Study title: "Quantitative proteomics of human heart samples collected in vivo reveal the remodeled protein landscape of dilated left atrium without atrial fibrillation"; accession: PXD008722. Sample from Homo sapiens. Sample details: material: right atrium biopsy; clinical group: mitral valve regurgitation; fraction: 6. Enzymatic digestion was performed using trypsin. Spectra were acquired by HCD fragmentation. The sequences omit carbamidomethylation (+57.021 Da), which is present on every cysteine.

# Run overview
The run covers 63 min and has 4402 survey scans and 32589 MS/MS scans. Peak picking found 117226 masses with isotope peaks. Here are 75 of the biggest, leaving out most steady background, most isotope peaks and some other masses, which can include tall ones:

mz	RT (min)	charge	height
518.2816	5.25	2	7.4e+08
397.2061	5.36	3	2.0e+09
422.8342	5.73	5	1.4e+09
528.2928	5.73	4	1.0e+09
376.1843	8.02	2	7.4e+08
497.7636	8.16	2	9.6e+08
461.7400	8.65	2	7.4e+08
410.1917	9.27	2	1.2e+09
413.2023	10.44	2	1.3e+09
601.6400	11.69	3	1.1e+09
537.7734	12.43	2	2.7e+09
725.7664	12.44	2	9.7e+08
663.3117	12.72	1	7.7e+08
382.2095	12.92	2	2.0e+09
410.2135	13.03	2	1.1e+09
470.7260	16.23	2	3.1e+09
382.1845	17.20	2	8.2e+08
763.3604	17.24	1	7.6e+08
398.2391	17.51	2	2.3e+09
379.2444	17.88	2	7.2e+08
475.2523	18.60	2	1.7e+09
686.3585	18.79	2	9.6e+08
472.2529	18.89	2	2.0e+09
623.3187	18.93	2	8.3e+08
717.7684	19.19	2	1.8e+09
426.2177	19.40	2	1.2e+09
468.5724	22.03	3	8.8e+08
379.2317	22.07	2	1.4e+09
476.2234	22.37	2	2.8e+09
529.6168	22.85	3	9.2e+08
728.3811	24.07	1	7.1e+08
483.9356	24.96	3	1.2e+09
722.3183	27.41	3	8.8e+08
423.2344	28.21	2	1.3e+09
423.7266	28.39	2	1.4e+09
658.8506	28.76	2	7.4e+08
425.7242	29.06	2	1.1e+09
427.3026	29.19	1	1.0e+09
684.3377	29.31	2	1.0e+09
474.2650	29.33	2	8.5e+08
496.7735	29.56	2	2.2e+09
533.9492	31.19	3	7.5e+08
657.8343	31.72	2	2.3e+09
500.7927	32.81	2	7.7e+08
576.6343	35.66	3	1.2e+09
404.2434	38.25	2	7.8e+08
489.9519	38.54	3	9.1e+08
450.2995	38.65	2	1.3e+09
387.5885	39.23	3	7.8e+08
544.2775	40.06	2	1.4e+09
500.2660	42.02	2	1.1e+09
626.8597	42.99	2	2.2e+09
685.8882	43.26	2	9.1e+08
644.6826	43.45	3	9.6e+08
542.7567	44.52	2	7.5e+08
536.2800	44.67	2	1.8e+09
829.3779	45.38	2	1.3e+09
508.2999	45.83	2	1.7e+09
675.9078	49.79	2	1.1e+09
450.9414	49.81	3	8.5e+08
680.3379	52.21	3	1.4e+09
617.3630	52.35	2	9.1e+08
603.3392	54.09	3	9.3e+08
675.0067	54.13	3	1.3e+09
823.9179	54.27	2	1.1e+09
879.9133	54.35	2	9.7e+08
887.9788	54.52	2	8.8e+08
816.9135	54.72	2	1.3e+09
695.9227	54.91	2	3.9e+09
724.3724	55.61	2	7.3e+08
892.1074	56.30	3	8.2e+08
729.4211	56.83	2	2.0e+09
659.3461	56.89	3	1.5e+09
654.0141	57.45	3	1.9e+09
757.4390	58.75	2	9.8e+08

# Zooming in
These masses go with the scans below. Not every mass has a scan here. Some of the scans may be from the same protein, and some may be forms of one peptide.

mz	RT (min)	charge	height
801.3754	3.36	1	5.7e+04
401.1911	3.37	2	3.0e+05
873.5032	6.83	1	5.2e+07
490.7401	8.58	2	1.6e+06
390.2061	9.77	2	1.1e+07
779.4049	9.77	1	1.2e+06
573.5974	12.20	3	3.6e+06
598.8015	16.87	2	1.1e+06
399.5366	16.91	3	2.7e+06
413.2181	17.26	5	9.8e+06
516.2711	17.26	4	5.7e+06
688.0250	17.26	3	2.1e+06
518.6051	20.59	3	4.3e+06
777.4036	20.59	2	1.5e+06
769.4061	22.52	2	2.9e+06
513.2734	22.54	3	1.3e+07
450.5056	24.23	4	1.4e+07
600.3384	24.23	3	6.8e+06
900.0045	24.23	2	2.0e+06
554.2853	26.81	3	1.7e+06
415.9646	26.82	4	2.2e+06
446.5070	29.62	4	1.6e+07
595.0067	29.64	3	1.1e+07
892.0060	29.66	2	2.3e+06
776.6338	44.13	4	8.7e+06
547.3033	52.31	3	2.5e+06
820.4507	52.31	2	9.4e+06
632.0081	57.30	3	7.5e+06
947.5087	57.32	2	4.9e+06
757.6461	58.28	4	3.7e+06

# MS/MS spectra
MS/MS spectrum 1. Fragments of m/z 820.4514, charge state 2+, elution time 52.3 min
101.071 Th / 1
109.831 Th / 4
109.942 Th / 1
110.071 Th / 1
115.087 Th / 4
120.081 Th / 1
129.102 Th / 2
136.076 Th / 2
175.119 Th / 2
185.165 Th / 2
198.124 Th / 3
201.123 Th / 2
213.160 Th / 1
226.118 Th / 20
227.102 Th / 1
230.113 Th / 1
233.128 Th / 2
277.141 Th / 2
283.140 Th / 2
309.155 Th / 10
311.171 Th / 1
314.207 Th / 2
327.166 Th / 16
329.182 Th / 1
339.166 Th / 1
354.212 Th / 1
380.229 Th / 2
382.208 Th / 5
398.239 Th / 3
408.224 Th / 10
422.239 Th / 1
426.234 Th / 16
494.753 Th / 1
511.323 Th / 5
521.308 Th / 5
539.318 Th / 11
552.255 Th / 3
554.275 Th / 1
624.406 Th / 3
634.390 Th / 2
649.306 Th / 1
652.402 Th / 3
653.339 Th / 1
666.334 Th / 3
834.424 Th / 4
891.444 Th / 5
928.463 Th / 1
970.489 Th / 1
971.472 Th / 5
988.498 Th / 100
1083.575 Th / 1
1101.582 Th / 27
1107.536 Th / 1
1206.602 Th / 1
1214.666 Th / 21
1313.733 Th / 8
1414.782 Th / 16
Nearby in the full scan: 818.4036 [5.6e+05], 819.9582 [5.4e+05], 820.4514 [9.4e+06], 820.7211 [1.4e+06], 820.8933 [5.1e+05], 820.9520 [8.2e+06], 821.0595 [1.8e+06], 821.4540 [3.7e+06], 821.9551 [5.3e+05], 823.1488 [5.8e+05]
Match: PQTVILPGPAPW(kyn)GFR
Probability: 85%
Runners-up: other, probability 15%
Assigned peaks:
m/z 101.071: immonium Q
m/z 120.081: immonium F
m/z 175.119: y1
m/z 185.165: internal-VI-CO
m/z 198.124: a2
m/z 201.123: internal-TV
m/z 213.160: internal-VI
m/z 226.118: b2
m/z 230.113: internal-QT
m/z 309.155: b3-H2O
m/z 311.171: internal-QTV-H2O
m/z 314.207: internal-TVI
m/z 327.166: b3
m/z 329.182: internal-QTV
m/z 398.239: a4
m/z 408.224: b4-H2O
m/z 426.234: b4
m/z 494.753: y9^2
m/z 511.323: a5
m/z 521.308: b5-H2O
m/z 539.318: b5
m/z 552.255: y4-NH3
m/z 624.406: a6
m/z 634.390: b6-H2O
m/z 649.306: y5-NH3
m/z 652.402: b6
m/z 666.334: y5
m/z 834.424: y7
m/z 891.444: y8
m/z 971.472: y9-NH3
m/z 988.498: y9
m/z 1101.582: y10
m/z 1214.666: y11
m/z 1313.733: y12
m/z 1414.782: y13

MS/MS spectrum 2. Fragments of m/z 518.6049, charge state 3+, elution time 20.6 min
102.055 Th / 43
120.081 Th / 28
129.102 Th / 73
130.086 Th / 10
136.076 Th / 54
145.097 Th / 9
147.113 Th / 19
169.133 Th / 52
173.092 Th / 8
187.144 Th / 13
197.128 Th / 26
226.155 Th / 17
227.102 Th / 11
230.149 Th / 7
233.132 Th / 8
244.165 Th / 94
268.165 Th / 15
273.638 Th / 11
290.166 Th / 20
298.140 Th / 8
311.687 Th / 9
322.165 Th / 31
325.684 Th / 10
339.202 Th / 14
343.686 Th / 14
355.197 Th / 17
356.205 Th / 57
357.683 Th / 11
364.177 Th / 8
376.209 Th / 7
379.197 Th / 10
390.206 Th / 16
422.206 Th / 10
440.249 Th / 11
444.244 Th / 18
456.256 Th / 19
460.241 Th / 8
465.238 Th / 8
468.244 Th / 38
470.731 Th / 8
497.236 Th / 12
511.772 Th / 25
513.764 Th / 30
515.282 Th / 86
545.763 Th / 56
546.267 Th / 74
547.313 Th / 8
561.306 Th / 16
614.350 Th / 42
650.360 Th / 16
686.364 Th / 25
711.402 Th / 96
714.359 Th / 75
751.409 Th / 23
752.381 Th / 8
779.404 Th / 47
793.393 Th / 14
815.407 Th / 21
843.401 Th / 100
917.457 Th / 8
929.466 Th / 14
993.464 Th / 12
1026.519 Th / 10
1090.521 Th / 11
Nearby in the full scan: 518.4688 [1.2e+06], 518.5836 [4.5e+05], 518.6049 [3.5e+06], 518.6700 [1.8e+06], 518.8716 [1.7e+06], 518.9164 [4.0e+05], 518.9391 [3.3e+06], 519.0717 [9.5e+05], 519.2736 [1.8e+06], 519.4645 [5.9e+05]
Match: M(ox)LREPAEPVAAEPK
Probability: 99%
Assigned peaks:
m/z 102.055: immonium E
m/z 129.102: y1-H2O
m/z 130.086: y1-NH3
m/z 147.113: y1
m/z 197.128: b2-CH4SO
m/z 226.155: y2-H2O
m/z 227.102: internal-EP
m/z 233.132: a2
m/z 244.165: y2
m/z 268.165: internal-PVA
m/z 273.638: b4^2
m/z 298.140: internal-EPA
m/z 322.165: b5^2
m/z 339.202: internal-PVAA
m/z 355.197: y3-H2O
m/z 356.205: y7^2
m/z 357.683: b6^2
m/z 422.206: b7^2
m/z 444.244: y4
m/z 468.244: internal-PVAAE
m/z 470.731: b8^2
m/z 515.282: y5
m/z 546.267: b4
m/z 614.350: y6
m/z 650.360: b6-CH4SO
m/z 686.364: a6
m/z 711.402: y7
m/z 714.359: b6
m/z 779.404: b7-CH4SO
m/z 815.407: a7
m/z 843.401: b7

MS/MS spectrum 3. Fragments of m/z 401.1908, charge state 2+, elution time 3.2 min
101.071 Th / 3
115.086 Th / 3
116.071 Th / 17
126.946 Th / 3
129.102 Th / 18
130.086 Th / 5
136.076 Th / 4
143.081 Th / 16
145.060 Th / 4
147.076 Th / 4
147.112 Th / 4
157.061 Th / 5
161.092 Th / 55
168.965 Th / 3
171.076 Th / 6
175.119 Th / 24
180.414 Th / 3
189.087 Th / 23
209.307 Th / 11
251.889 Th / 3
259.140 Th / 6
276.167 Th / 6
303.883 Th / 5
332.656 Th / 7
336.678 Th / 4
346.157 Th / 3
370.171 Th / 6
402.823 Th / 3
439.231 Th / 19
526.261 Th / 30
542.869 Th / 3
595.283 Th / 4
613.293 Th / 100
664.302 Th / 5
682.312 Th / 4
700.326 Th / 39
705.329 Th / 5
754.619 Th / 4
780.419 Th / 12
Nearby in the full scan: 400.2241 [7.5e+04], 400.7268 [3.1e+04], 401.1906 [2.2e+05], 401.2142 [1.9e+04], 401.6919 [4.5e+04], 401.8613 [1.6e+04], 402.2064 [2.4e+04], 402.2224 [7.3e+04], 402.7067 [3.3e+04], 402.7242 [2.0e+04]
Match: TSSSYTR
Probability: 99%
Assigned peaks:
m/z 136.076: immonium Y
m/z 161.092: a2
m/z 171.076: b2-H2O
m/z 175.119: y1
m/z 189.087: b2
m/z 259.140: y2-NH3
m/z 276.167: y2
m/z 439.231: y3
m/z 526.261: y4
m/z 595.283: y5-H2O
m/z 613.293: y5
m/z 682.312: y6-H2O
m/z 700.326: y6

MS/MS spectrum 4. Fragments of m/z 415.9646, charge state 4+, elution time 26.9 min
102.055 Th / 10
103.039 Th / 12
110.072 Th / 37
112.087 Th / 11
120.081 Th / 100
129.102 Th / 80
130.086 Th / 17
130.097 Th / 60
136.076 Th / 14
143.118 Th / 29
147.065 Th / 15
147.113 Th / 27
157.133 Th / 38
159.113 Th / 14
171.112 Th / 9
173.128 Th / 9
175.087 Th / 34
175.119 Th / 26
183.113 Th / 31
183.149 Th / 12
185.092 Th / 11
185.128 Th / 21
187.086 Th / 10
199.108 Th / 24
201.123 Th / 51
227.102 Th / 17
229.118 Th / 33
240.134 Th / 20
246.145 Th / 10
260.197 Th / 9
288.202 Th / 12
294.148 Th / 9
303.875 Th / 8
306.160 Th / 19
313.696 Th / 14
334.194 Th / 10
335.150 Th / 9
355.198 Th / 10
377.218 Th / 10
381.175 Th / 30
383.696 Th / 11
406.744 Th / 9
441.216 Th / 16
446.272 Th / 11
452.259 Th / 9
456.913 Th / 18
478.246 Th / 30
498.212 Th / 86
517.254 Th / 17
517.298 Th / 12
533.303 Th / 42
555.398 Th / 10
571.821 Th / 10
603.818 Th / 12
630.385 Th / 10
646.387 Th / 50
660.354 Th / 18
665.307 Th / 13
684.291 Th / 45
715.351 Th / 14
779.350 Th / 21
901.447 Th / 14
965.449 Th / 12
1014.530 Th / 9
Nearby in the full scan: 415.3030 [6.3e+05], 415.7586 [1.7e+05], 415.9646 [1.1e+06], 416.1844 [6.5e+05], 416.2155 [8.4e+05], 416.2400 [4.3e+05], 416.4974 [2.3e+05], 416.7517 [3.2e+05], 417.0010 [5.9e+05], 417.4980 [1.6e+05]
Match: IDPEKLSVNSHFM(ox)K
Probability: 99%
Assigned peaks:
m/z 102.055: immonium E
m/z 110.072: immonium H
m/z 120.081: immonium F
m/z 129.102: y1-H2O
m/z 130.086: y1-NH3
m/z 147.113: y1
m/z 201.123: a2
m/z 229.118: b2
m/z 294.148: y2
m/z 355.198: internal-PEK
m/z 377.218: y3-CH4SO
m/z 381.175: y6-H2O^2
m/z 441.216: y3
m/z 478.246: y12^3
m/z 571.821: y10-CH4SO^2
m/z 603.818: y10^2
m/z 665.307: y5
m/z 715.351: y6-CH4SO
m/z 779.350: y6
m/z 901.447: y8-CH4SO
m/z 965.449: y8
m/z 1014.530: y9-CH4SO

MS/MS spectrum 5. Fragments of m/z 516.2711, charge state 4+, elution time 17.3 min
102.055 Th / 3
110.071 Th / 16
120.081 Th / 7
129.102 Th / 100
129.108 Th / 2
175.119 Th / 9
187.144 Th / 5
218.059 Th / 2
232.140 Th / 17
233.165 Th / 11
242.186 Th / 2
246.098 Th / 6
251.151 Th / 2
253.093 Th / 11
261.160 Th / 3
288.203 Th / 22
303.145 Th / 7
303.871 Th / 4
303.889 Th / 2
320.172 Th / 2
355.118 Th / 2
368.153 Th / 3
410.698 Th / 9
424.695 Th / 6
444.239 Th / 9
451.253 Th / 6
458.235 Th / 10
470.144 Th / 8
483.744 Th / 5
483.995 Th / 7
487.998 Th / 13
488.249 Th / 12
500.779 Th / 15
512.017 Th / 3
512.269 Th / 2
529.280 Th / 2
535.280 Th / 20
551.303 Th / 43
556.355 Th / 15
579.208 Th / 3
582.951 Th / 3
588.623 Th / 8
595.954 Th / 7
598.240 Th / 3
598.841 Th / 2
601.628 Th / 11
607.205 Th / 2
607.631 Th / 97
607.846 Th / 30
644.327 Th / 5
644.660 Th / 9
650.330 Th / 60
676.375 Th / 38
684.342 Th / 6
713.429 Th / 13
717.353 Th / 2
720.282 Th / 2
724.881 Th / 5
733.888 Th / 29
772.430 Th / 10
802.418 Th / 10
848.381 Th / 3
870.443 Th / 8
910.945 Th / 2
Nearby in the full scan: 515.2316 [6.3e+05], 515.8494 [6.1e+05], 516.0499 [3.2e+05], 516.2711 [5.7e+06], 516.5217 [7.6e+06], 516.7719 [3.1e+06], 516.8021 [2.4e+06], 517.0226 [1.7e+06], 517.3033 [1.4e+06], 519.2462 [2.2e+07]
Match: IKGCHDHLTLSVSRPEGR
Probability: 99%
Assigned peaks:
m/z 102.055: immonium E
m/z 110.071: immonium H
m/z 175.119: y1
m/z 218.059: internal-GC
m/z 232.140: y2
m/z 242.186: b2
m/z 251.151: internal-HL
m/z 253.093: internal-HD
m/z 355.118: internal-GCH
m/z 424.695: b7^2
m/z 444.239: y8^2
m/z 451.253: y12^3
m/z 458.235: y4
m/z 470.144: internal-GCHD
m/z 487.998: y17^4
m/z 488.249: y17^4 M+1
m/z 500.779: y9^2
m/z 512.017: p-NH3^4
m/z 512.269: p-NH3^4 M+1
m/z 535.280: y14^3
m/z 551.303: y10^2
m/z 588.623: y15^3
m/z 598.841: y11-H2O^2
m/z 607.631: y16^3
m/z 607.846: y11^2
m/z 650.330: y17^3
m/z 676.375: y12^2
m/z 684.342: y6-NH3
m/z 733.888: y13^2
m/z 802.418: y14^2
m/z 848.381: b7
m/z 870.443: y8-NH3
m/z 910.945: y16^2

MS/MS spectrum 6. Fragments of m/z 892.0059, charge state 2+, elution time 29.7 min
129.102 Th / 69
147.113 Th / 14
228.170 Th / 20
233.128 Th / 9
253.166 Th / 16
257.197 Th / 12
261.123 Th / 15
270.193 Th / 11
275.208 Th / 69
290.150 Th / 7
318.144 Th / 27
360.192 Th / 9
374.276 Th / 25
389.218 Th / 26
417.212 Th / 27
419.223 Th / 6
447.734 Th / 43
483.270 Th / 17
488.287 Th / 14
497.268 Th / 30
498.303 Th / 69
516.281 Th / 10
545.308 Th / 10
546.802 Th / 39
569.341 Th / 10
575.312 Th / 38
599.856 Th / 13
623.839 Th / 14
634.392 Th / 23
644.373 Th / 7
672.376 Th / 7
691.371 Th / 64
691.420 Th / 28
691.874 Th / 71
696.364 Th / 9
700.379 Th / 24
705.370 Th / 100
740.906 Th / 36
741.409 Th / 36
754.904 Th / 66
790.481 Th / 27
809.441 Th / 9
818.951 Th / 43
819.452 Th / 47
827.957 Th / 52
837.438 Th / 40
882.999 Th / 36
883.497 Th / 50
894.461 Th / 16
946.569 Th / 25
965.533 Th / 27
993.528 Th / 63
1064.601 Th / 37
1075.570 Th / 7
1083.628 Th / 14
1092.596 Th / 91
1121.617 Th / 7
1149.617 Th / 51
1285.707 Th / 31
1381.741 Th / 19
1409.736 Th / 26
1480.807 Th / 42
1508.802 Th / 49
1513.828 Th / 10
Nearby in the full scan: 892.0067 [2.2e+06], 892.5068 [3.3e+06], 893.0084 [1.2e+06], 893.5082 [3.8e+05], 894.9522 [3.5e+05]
Match: IRIDAMHGVVGPYVKK
Probability: 99%
Assigned peaks:
m/z 129.102: y1-H2O
m/z 147.113: y1
m/z 228.170: internal-VK
m/z 233.128: internal-PY-CO
m/z 253.166: b2-NH3
m/z 257.197: y2-H2O
m/z 261.123: internal-PY
m/z 270.193: b2
m/z 275.208: y2
m/z 318.144: internal-GPY
m/z 360.192: internal-PYV
m/z 374.276: y3
m/z 417.212: internal-VGPY
m/z 447.734: b8^2
m/z 488.287: internal-PYVK
m/z 497.268: b9^2
m/z 498.303: b4
m/z 546.802: b10^2
m/z 569.341: b5
m/z 575.312: b11^2
m/z 623.839: b12^2
m/z 634.392: y5
m/z 696.364: b13-H2O^2
m/z 700.379: b6
m/z 705.370: b13^2
m/z 754.904: b14^2
m/z 790.481: y7
m/z 809.441: a7
m/z 818.951: b15^2
m/z 819.452: b15^2 M+1
m/z 837.438: b7
m/z 882.999: p-H2O^2
m/z 883.497: p-NH3^2
m/z 894.461: b8
m/z 946.569: y9
m/z 965.533: a9
m/z 993.528: b9
m/z 1064.601: a10
m/z 1075.570: b10-NH3
m/z 1083.628: y10
m/z 1092.596: b10
m/z 1121.617: a11
m/z 1149.617: b11
m/z 1285.707: y12
m/z 1381.741: a13
m/z 1409.736: b13
m/z 1480.807: a14
m/z 1508.802: b14
m/z 1513.828: y14

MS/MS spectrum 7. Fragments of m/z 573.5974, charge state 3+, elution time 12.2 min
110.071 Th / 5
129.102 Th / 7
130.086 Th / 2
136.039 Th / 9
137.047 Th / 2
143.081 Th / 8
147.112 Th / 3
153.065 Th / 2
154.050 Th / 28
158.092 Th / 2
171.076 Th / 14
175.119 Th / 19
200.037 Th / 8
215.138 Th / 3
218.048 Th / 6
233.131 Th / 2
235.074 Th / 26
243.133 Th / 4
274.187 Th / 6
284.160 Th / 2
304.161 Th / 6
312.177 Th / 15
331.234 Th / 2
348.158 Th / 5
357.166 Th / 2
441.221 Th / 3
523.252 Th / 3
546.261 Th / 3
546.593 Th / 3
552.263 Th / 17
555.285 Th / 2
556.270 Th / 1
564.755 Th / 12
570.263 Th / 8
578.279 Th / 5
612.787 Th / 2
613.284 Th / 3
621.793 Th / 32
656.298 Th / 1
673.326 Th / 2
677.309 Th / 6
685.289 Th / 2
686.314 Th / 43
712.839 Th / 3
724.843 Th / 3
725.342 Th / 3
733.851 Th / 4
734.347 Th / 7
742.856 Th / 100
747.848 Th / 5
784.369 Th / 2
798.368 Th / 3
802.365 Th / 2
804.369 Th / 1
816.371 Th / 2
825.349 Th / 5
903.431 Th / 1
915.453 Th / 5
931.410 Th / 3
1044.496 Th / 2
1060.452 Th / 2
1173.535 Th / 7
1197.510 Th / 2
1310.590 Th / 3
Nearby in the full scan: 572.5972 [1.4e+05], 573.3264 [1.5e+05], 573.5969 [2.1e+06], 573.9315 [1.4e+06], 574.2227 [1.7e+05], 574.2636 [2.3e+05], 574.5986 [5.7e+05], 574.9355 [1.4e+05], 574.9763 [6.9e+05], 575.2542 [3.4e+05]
Match: SM(ox)LESSNRLDEEHR
Probability: 99%
Assigned peaks:
m/z 110.071: immonium H
m/z 158.092: y1-NH3
m/z 171.076: b2-CH4SO
m/z 175.119: y1
m/z 215.138: internal-LE-CO
m/z 235.074: b2
m/z 243.133: internal-LE
m/z 284.160: b3-CH4SO
m/z 312.177: y2
m/z 348.158: b3
m/z 441.221: y3
m/z 552.263: p-CH4SO^3
m/z 570.263: y4
m/z 578.279: y9^2
m/z 612.787: y10-H2O^2
m/z 613.284: y10-NH3^2
m/z 621.793: y10^2
m/z 677.309: y11-H2O^2
m/z 685.289: y5
m/z 686.314: y11^2
m/z 733.851: y12-H2O^2
m/z 734.347: y12-NH3^2
m/z 742.856: y12^2
m/z 798.368: y6
m/z 816.371: y13^2

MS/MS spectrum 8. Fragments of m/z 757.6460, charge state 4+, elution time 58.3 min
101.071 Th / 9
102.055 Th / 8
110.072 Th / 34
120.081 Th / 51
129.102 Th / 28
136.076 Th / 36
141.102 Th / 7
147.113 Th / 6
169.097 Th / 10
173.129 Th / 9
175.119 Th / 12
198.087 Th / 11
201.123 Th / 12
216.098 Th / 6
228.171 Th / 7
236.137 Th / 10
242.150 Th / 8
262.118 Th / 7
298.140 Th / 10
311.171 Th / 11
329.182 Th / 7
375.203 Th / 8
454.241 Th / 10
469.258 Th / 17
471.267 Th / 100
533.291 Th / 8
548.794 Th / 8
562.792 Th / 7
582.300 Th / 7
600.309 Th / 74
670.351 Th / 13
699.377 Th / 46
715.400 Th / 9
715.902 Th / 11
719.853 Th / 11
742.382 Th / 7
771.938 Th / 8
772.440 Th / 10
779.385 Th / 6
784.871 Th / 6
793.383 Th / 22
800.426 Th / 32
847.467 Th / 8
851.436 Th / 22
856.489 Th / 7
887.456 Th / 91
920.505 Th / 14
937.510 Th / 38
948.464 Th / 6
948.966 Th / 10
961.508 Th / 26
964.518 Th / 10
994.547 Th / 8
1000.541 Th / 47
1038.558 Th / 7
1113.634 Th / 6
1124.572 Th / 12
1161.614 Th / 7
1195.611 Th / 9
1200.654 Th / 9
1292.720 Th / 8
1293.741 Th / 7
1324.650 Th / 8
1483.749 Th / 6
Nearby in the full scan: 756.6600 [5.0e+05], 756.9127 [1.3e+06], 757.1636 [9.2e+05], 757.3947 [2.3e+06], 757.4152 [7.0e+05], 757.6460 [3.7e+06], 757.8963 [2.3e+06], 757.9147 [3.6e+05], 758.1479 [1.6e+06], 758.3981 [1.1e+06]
Match: VKVFQSSANYAENFIQSIISTVEPAQR isolated at M+1
Probability: 99%
Assigned peaks:
m/z 101.071: immonium Q
m/z 102.055: immonium E
m/z 120.081: immonium F
m/z 136.076: immonium Y
m/z 141.102: internal-PA-CO
m/z 169.097: internal-PA
m/z 173.129: internal-SI-CO
m/z 175.119: y1
m/z 198.087: internal-QS-H2O
m/z 201.123: internal-SI
m/z 216.098: internal-QS
m/z 228.171: b2
m/z 236.137: y4^2
m/z 242.150: internal-IQ
m/z 262.118: internal-NF
m/z 298.140: internal-EPA
m/z 311.171: internal-IQS-H2O
m/z 329.182: internal-IQS
m/z 375.203: internal-VFQ
m/z 454.241: y4-NH3
m/z 471.267: y4
m/z 562.792: b10^2
m/z 582.300: y5-H2O
m/z 600.309: y5
m/z 699.377: y6
m/z 719.853: b13^2
m/z 784.871: b14-NH3^2
m/z 793.383: b14^2
m/z 800.426: y7
m/z 847.467: b8
m/z 887.456: y8
m/z 948.464: b17-H2O^2
m/z 948.966: b17-NH3^2
m/z 961.508: b9
m/z 1000.541: y9
m/z 1113.634: y10
m/z 1124.572: b10
m/z 1195.611: b11
m/z 1200.654: y11
m/z 1324.650: b12

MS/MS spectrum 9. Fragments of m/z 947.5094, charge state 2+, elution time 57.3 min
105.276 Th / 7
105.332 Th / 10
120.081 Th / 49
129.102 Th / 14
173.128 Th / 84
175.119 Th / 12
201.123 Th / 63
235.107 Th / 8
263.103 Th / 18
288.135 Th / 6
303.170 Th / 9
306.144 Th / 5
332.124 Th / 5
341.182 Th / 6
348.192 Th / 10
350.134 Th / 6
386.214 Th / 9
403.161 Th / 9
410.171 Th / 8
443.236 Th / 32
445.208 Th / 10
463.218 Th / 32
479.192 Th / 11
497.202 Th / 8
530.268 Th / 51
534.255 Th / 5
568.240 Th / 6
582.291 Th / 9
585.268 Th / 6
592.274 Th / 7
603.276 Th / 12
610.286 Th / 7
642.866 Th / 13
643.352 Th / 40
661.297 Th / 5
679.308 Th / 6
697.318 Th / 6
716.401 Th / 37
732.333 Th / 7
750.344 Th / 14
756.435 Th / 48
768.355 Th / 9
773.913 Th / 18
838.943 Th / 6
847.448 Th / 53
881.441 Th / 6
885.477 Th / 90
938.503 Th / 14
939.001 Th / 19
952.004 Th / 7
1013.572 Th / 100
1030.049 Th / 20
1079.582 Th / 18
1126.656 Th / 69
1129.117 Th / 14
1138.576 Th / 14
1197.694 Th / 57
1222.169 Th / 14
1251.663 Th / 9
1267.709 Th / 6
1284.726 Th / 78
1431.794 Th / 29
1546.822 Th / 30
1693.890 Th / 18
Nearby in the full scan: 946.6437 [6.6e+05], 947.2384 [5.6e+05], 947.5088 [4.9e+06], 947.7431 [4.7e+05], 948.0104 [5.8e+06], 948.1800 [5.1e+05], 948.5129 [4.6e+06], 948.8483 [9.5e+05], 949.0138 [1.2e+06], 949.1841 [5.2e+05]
Match: SIFDFSALKELLSGPNR
Probability: 99%
Assigned peaks:
m/z 120.081: immonium F
m/z 173.128: a2
m/z 175.119: y1
m/z 201.123: b2
m/z 235.107: internal-FS
m/z 263.103: internal-FD
m/z 288.135: internal-FSA-H2O
m/z 306.144: internal-FSA
m/z 332.124: internal-DFS-H2O
m/z 348.192: b3
m/z 350.134: internal-DFS
m/z 386.214: y3
m/z 410.171: internal-FDF
m/z 443.236: y4
m/z 445.208: b4-H2O
m/z 463.218: b4
m/z 497.202: internal-FDFS
m/z 530.268: y5
m/z 582.291: a5
m/z 592.274: b5-H2O
m/z 610.286: b5
m/z 642.866: y12^2
m/z 643.352: y6
m/z 679.308: b6-H2O
m/z 697.318: b6
m/z 716.401: y13^2
m/z 750.344: b7-H2O
m/z 756.435: y7
m/z 768.355: b7
m/z 773.913: y14^2
m/z 838.943: y15-NH3^2
m/z 847.448: y15^2
m/z 881.441: b8
m/z 885.477: y8
m/z 938.503: p-H2O^2
m/z 939.001: p-NH3^2
m/z 1013.572: y9
m/z 1126.656: y10
m/z 1138.576: b10
m/z 1197.694: y11
m/z 1251.663: b11
m/z 1267.709: y12-NH3
m/z 1284.726: y12
m/z 1431.794: y13
m/z 1546.822: y14
m/z 1693.890: y15

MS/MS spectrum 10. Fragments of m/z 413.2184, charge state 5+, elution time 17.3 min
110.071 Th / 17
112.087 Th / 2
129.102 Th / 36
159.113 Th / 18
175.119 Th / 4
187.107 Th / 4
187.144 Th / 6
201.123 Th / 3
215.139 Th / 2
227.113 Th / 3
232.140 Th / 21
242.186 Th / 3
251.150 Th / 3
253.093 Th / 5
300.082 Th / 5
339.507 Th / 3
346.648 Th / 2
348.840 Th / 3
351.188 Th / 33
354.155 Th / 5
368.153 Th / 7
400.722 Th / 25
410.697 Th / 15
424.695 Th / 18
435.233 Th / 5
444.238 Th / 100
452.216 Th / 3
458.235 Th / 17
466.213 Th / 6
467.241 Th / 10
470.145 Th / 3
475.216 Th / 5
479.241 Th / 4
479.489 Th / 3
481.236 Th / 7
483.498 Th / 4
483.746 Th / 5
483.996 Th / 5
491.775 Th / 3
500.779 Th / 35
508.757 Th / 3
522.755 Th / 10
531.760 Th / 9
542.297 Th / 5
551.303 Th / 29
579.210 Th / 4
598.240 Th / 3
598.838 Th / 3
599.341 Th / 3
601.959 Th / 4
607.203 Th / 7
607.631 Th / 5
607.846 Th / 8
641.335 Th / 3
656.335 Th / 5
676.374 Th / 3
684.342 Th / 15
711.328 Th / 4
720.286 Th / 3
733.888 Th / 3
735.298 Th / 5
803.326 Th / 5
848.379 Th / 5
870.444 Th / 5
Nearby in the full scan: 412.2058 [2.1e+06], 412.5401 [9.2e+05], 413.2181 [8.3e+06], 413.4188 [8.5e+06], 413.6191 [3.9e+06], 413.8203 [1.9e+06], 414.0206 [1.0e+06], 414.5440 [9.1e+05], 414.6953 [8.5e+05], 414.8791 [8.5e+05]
Same neutral mass as scan 5, in a different charge state and at about the same time. The peaks in common include scan 5's y4, y8^2, y9^2, y10^2, y11^2, y12^2, y13^2 and y16^3.
Match: IKGCHDHLTLSVSRPEGR
Probability: 98%
Assigned peaks:
m/z 110.071: immonium H
m/z 112.087: immonium R-NH3
m/z 159.113: internal-SV-CO
m/z 175.119: y1
m/z 187.107: internal-SV
m/z 187.144: internal-LT-CO
m/z 201.123: internal-LS
m/z 215.139: internal-LT
m/z 232.140: y2
m/z 242.186: b2
m/z 251.150: internal-HL
m/z 253.093: internal-HD
m/z 351.188: y6^2
m/z 400.722: y7^2
m/z 424.695: b7^2
m/z 435.233: y8-H2O^2
m/z 444.238: y8^2
m/z 458.235: y4
m/z 470.145: internal-GCHD
m/z 481.236: b8^2
m/z 491.775: y9-H2O^2
m/z 500.779: y9^2
m/z 522.755: b9-H2O^2
m/z 531.760: b9^2
m/z 542.297: y10-H2O^2
m/z 551.303: y10^2
m/z 598.838: y11-H2O^2
m/z 599.341: y11-H2O^2 M+1
m/z 607.631: y16^3
m/z 607.846: y11^2
m/z 676.374: y12^2
m/z 684.342: y6-NH3
m/z 711.328: b6
m/z 733.888: y13^2
m/z 848.379: b7
m/z 870.444: y8-NH3

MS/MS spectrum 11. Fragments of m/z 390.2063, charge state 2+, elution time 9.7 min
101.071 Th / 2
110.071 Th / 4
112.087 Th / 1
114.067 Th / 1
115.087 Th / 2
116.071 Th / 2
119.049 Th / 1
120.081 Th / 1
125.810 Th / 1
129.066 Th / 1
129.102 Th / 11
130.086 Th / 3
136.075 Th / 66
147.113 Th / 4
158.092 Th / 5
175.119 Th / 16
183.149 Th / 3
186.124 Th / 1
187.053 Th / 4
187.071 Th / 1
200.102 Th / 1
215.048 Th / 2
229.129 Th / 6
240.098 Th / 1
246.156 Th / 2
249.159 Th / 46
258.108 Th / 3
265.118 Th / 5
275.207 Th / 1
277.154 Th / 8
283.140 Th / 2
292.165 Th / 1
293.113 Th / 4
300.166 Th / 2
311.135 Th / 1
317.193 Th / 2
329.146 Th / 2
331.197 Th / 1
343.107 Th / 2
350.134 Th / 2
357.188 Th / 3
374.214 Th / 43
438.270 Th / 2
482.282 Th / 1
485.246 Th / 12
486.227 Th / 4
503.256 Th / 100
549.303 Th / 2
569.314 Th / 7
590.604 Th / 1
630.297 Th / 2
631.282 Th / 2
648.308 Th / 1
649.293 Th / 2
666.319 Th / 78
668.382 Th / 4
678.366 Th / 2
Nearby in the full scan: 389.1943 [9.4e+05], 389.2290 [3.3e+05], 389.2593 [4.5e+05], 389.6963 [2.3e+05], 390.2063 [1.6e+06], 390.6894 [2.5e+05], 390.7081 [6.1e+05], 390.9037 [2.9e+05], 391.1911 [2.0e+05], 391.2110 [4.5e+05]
Match: IYEGAAR
Probability: 99%
Assigned peaks:
m/z 101.071: internal-GA-CO
m/z 112.087: immonium R-NH3
m/z 129.066: internal-GA
m/z 136.075: immonium Y
m/z 158.092: y1-NH3
m/z 175.119: y1
m/z 187.071: internal-EG
m/z 200.102: internal-GAA
m/z 229.129: y2-NH3
m/z 240.098: internal-EGA-H2O
m/z 246.156: y2
m/z 249.159: a2
m/z 258.108: internal-EGA
m/z 265.118: internal-YE-CO
m/z 277.154: b2
m/z 293.113: internal-YE
m/z 300.166: y3-NH3
m/z 317.193: y3
m/z 329.146: internal-EGAA
m/z 350.134: internal-YEG
m/z 357.188: y4-NH3
m/z 374.214: y4
m/z 485.246: y5-H2O
m/z 486.227: y5-NH3
m/z 503.256: y5
m/z 648.308: y6-H2O
m/z 649.293: y6-NH3
m/z 666.319: y6

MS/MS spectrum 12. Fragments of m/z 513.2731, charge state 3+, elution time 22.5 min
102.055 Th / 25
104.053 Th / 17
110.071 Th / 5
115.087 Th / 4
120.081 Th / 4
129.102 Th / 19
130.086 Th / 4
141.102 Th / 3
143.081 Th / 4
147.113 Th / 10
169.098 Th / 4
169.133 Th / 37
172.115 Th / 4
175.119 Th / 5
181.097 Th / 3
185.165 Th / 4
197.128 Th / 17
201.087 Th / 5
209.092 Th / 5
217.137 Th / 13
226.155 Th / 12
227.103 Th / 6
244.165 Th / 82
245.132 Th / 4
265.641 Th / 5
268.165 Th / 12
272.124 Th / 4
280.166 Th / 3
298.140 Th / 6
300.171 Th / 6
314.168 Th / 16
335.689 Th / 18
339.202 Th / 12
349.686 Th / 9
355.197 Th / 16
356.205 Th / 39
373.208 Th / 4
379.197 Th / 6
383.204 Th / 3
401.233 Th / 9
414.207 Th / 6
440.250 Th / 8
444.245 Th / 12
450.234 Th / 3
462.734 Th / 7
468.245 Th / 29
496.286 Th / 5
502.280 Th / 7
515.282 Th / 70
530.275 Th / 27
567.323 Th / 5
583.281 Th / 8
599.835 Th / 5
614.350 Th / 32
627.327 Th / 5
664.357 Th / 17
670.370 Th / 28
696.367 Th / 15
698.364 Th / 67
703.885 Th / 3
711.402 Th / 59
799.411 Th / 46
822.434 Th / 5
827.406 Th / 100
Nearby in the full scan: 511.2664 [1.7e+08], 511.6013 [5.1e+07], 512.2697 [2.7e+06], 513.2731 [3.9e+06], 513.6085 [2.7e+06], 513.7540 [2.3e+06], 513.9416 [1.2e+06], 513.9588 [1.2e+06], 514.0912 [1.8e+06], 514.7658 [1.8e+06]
Against scan 2, this peptide measures about 16.00 Da lighter. The peaks in common include scan 2's y1, y2, y4, y5, y6, y7 and y7^2. Shifted by that mass, divided by the ion's charge: scan 2's b4 to 530.275, b4^2 to 265.641, b5^2 to 314.168, b6 to 698.364, b6^2 to 349.686.
Match: MLREPAEPVAAEPK
Probability: 99%
Assigned peaks:
m/z 102.055: immonium E
m/z 104.053: immonium M
m/z 115.087: internal-AA-CO
m/z 129.102: y1-H2O
m/z 130.086: y1-NH3
m/z 141.102: internal-PA-CO
m/z 143.081: internal-AA
m/z 147.113: y1
m/z 169.098: internal-PA
m/z 169.133: internal-PV-CO
m/z 197.128: internal-PV
m/z 201.087: internal-AE
m/z 209.092: internal-EP-H2O
m/z 217.137: a2
m/z 226.155: y2-H2O
m/z 227.103: internal-EP
m/z 244.165: y2
m/z 245.132: b2
m/z 265.641: b4^2
m/z 268.165: internal-PVA
m/z 272.124: internal-AAE
m/z 298.140: internal-EPA
m/z 314.168: b5^2
m/z 339.202: internal-PVAA
m/z 349.686: b6^2
m/z 355.197: y3-H2O
m/z 356.205: y7^2
m/z 373.208: y3
m/z 383.204: internal-REP
m/z 401.233: b3
m/z 414.207: b7^2
m/z 444.245: y4
m/z 462.734: b8^2
m/z 468.245: internal-PVAAE
m/z 496.286: internal-LREP
m/z 502.280: a4
m/z 515.282: y5
m/z 530.275: b4
m/z 614.350: y6
m/z 627.327: b5
m/z 670.370: a6
m/z 698.364: b6
m/z 703.885: y13^2
m/z 711.402: y7
m/z 799.411: a7
m/z 822.434: y8-H2O
m/z 827.406: b7

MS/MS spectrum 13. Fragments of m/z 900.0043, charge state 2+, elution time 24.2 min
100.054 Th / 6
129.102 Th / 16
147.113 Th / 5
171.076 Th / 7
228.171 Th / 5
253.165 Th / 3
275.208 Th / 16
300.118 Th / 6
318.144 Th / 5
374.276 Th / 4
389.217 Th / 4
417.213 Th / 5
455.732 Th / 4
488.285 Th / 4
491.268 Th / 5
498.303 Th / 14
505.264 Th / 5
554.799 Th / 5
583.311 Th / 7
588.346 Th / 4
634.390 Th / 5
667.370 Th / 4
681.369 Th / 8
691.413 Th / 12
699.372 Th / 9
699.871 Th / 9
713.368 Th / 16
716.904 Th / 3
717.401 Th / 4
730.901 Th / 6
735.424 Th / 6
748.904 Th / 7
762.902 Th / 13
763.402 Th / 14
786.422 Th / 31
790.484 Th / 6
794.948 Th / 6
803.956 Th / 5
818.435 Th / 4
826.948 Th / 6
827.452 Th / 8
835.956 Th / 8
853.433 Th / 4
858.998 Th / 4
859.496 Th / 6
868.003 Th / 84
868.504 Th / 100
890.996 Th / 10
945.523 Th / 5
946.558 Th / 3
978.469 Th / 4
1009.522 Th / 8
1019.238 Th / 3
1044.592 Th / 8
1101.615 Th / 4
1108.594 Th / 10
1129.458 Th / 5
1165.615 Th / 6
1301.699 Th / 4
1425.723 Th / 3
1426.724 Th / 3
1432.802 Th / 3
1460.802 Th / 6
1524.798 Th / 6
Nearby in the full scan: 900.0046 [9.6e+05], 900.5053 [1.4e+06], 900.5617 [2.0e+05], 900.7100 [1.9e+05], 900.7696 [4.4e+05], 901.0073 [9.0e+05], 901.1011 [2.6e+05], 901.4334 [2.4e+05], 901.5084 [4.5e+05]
Compared with scan 6, this peptide measures about 16.00 Da heavier. Shared peaks include scan 6's b4, y1, y2, y3, y5 and y7. Shifted by that mass, divided by the ion's charge: that scan's b7 to 853.433, b8^2 to 455.732, b9 to 1009.522, b9^2 to 505.264, b10 to 1108.594.
Match: IRIDAM(ox)HGVVGPYVKK
Probability: 99%
Assigned peaks:
m/z 129.102: y1-H2O
m/z 147.113: y1
m/z 253.165: b2-NH3
m/z 275.208: y2
m/z 318.144: internal-GPY
m/z 374.276: y3
m/z 417.213: internal-VGPY
m/z 455.732: b8^2
m/z 488.285: internal-PYVK
m/z 498.303: b4
m/z 505.264: b9^2
m/z 554.799: b10^2
m/z 583.311: b11^2
m/z 634.390: y5
m/z 691.413: y6
m/z 713.368: b13^2
m/z 762.902: b14^2
m/z 763.402: b14^2 M+1
m/z 790.484: y7
m/z 818.435: b15-NH3^2
m/z 826.948: b15^2
m/z 827.452: b15^2 M+1
m/z 853.433: b7
m/z 868.003: p-CH4SO^2
m/z 868.504: p-CH4SO^2 M+1
m/z 890.996: p-H2O^2
m/z 945.523: b9-CH4SO
m/z 1009.522: b9
m/z 1044.592: b10-CH4SO
m/z 1101.615: b11-CH4SO
m/z 1108.594: b10
m/z 1165.615: b11
m/z 1301.699: y12
m/z 1425.723: b13
m/z 1426.724: b13 M+1
m/z 1460.802: b14-CH4SO
m/z 1524.798: b14

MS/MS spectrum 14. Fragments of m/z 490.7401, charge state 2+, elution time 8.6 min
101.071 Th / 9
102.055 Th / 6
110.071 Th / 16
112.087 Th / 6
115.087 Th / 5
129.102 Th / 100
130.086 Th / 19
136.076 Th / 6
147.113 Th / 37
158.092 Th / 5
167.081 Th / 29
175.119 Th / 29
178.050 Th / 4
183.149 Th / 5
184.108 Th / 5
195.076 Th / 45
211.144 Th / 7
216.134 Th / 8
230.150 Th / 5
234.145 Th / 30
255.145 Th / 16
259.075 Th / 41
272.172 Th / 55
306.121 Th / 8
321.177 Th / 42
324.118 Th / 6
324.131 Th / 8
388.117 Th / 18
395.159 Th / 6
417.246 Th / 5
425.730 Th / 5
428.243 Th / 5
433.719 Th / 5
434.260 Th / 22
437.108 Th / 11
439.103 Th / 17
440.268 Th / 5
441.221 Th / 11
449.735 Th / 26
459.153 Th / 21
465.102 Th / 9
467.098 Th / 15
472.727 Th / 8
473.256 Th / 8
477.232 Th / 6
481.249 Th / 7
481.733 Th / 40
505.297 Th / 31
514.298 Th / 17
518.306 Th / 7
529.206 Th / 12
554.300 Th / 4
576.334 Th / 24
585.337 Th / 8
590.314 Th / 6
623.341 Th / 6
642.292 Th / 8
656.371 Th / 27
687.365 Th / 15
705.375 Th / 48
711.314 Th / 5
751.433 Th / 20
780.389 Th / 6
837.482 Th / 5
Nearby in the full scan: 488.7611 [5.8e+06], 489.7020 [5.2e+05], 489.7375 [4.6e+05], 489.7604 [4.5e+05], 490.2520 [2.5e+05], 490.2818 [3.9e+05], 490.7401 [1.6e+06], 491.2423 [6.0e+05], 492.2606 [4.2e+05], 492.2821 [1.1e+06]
Match: QM(ox)EAALSSK
Probability: 99%
Assigned peaks:
m/z 101.071: a1
m/z 102.055: immonium E
m/z 129.102: y1-H2O
m/z 130.086: y1-NH3
m/z 147.113: y1
m/z 216.134: y2-H2O
m/z 234.145: y2
m/z 259.075: b2-NH3
m/z 321.177: y3
m/z 388.117: b3-NH3
m/z 434.260: y4
m/z 459.153: b4-NH3
m/z 481.733: p-H2O^2
m/z 505.297: y5
m/z 529.206: b5-H2O
m/z 576.334: y6
m/z 642.292: b6-H2O
m/z 687.365: y7-H2O
m/z 705.375: y7

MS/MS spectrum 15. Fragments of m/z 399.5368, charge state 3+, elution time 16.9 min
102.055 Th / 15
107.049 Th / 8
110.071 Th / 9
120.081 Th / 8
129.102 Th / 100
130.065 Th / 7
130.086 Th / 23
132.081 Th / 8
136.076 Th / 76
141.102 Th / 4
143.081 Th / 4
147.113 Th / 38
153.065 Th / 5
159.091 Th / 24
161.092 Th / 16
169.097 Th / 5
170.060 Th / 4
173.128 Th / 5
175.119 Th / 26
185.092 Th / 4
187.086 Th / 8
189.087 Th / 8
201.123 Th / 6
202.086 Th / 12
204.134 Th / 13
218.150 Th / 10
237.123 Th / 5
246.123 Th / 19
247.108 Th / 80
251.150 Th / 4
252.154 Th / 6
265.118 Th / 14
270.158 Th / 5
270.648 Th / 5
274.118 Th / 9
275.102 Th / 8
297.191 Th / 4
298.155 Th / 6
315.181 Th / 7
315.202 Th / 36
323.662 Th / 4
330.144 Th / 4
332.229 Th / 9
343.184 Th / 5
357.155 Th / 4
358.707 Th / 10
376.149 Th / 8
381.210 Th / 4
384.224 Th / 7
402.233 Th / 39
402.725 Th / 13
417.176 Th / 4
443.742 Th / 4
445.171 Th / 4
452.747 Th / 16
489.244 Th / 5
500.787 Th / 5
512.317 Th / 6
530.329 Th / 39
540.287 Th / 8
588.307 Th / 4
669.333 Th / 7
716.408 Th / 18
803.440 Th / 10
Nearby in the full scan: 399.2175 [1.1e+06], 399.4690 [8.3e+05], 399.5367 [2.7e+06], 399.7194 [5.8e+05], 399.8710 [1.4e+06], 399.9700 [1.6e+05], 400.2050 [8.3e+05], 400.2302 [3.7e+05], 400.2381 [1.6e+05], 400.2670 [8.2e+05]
Match: EYTSWKSPAK
Probability: 99%
Assigned peaks:
m/z 102.055: a1
m/z 129.102: y1-H2O
m/z 130.086: y1-NH3
m/z 136.076: immonium Y
m/z 141.102: internal-PA-CO
m/z 147.113: y1
m/z 159.091: immonium W
m/z 161.092: internal-TS-CO
m/z 169.097: internal-PA
m/z 185.092: internal-SP
m/z 189.087: internal-TS
m/z 201.123: y2-NH3
m/z 218.150: y2
m/z 246.123: internal-SW-CO
m/z 265.118: a2
m/z 274.118: internal-SW
m/z 275.102: b2-H2O
m/z 297.191: y3-H2O
m/z 315.181: internal-WK
m/z 315.202: y3
m/z 358.707: y6^2
m/z 376.149: b3-H2O
m/z 384.224: y4-H2O
m/z 402.233: y4
m/z 443.742: y8-H2O^2
m/z 452.747: y8^2
m/z 489.244: internal-SWKS
m/z 512.317: y5-H2O
m/z 530.329: y5
m/z 716.408: y6
m/z 803.440: y7

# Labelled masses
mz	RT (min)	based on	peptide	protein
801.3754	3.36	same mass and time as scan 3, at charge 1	TSSSYTR	PPP1R12A
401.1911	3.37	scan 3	TSSSYTR	PPP1R12A
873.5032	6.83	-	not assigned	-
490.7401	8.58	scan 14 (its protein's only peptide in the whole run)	QM(ox)EAALSSK	MSRA (rests on one peptide)
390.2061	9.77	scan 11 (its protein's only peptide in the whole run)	IYEGAAR	COMMD2 (rests on one peptide)
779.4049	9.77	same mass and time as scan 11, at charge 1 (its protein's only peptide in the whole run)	IYEGAAR	COMMD2 (rests on one peptide)
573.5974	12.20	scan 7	SM(ox)LESSNRLDEEHR	a variant or close relative of DTNA
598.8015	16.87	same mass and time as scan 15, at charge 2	EYTSWKSPAK	DTNA
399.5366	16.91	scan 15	EYTSWKSPAK	DTNA
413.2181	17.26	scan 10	IKGCHDHLTLSVSRPEGR	PDLIM4
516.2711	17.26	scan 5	IKGCHDHLTLSVSRPEGR	PDLIM4
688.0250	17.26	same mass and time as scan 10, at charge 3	IKGCHDHLTLSVSRPEGR	PDLIM4
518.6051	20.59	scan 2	M(ox)LREPAEPVAAEPK	PDLIM4
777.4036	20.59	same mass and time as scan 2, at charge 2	M(ox)LREPAEPVAAEPK	PDLIM4
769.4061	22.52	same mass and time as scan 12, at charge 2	MLREPAEPVAAEPK	PDLIM4
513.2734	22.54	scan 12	MLREPAEPVAAEPK	PDLIM4
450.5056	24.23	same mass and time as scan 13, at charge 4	IRIDAM(ox)HGVVGPYVKK	PGM1
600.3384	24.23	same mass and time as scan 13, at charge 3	IRIDAM(ox)HGVVGPYVKK	PGM1
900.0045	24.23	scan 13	IRIDAM(ox)HGVVGPYVKK	PGM1
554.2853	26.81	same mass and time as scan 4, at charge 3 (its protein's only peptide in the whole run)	IDPEKLSVNSHFM(ox)K	NDUFAB1 (rests on one peptide)
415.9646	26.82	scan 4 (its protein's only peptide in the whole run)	IDPEKLSVNSHFM(ox)K	NDUFAB1 (rests on one peptide)
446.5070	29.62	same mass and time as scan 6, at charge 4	IRIDAMHGVVGPYVKK	PGM1
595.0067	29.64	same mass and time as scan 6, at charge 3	IRIDAMHGVVGPYVKK	PGM1
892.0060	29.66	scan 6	IRIDAMHGVVGPYVKK	PGM1
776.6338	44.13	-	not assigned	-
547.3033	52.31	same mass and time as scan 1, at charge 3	PQTVILPGPAPW(kyn)GFR	PDLIM3 (or a close relative)
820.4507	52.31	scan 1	PQTVILPGPAPW(kyn)GFR	PDLIM3 (or a close relative)
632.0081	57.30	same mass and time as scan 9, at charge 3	SIFDFSALKELLSGPNR	PGM1
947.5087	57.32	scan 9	SIFDFSALKELLSGPNR	PGM1
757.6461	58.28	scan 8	VKVFQSSANYAENFIQSIISTVEPAQR isolated at M+1	PGM1

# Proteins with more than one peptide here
- Scans 2, 5, 10 and 12: 2 peptides of PDZ and LIM domain protein 4 (PDLIM4, P50479). These scans cover residues 69-86 and 193-206 of its 330 residues.
- Scans 6, 8, 9 and 13: 3 peptides of Phosphoglucomutase-1 (PGM1, P36871). These scans cover residues 26-52, 201-217 and 220-235 of its 562 residues.
- Scans 7 and 15: 2 peptides of Dystrobrevin alpha (DTNA, Q9Y4J8) or of its close relatives.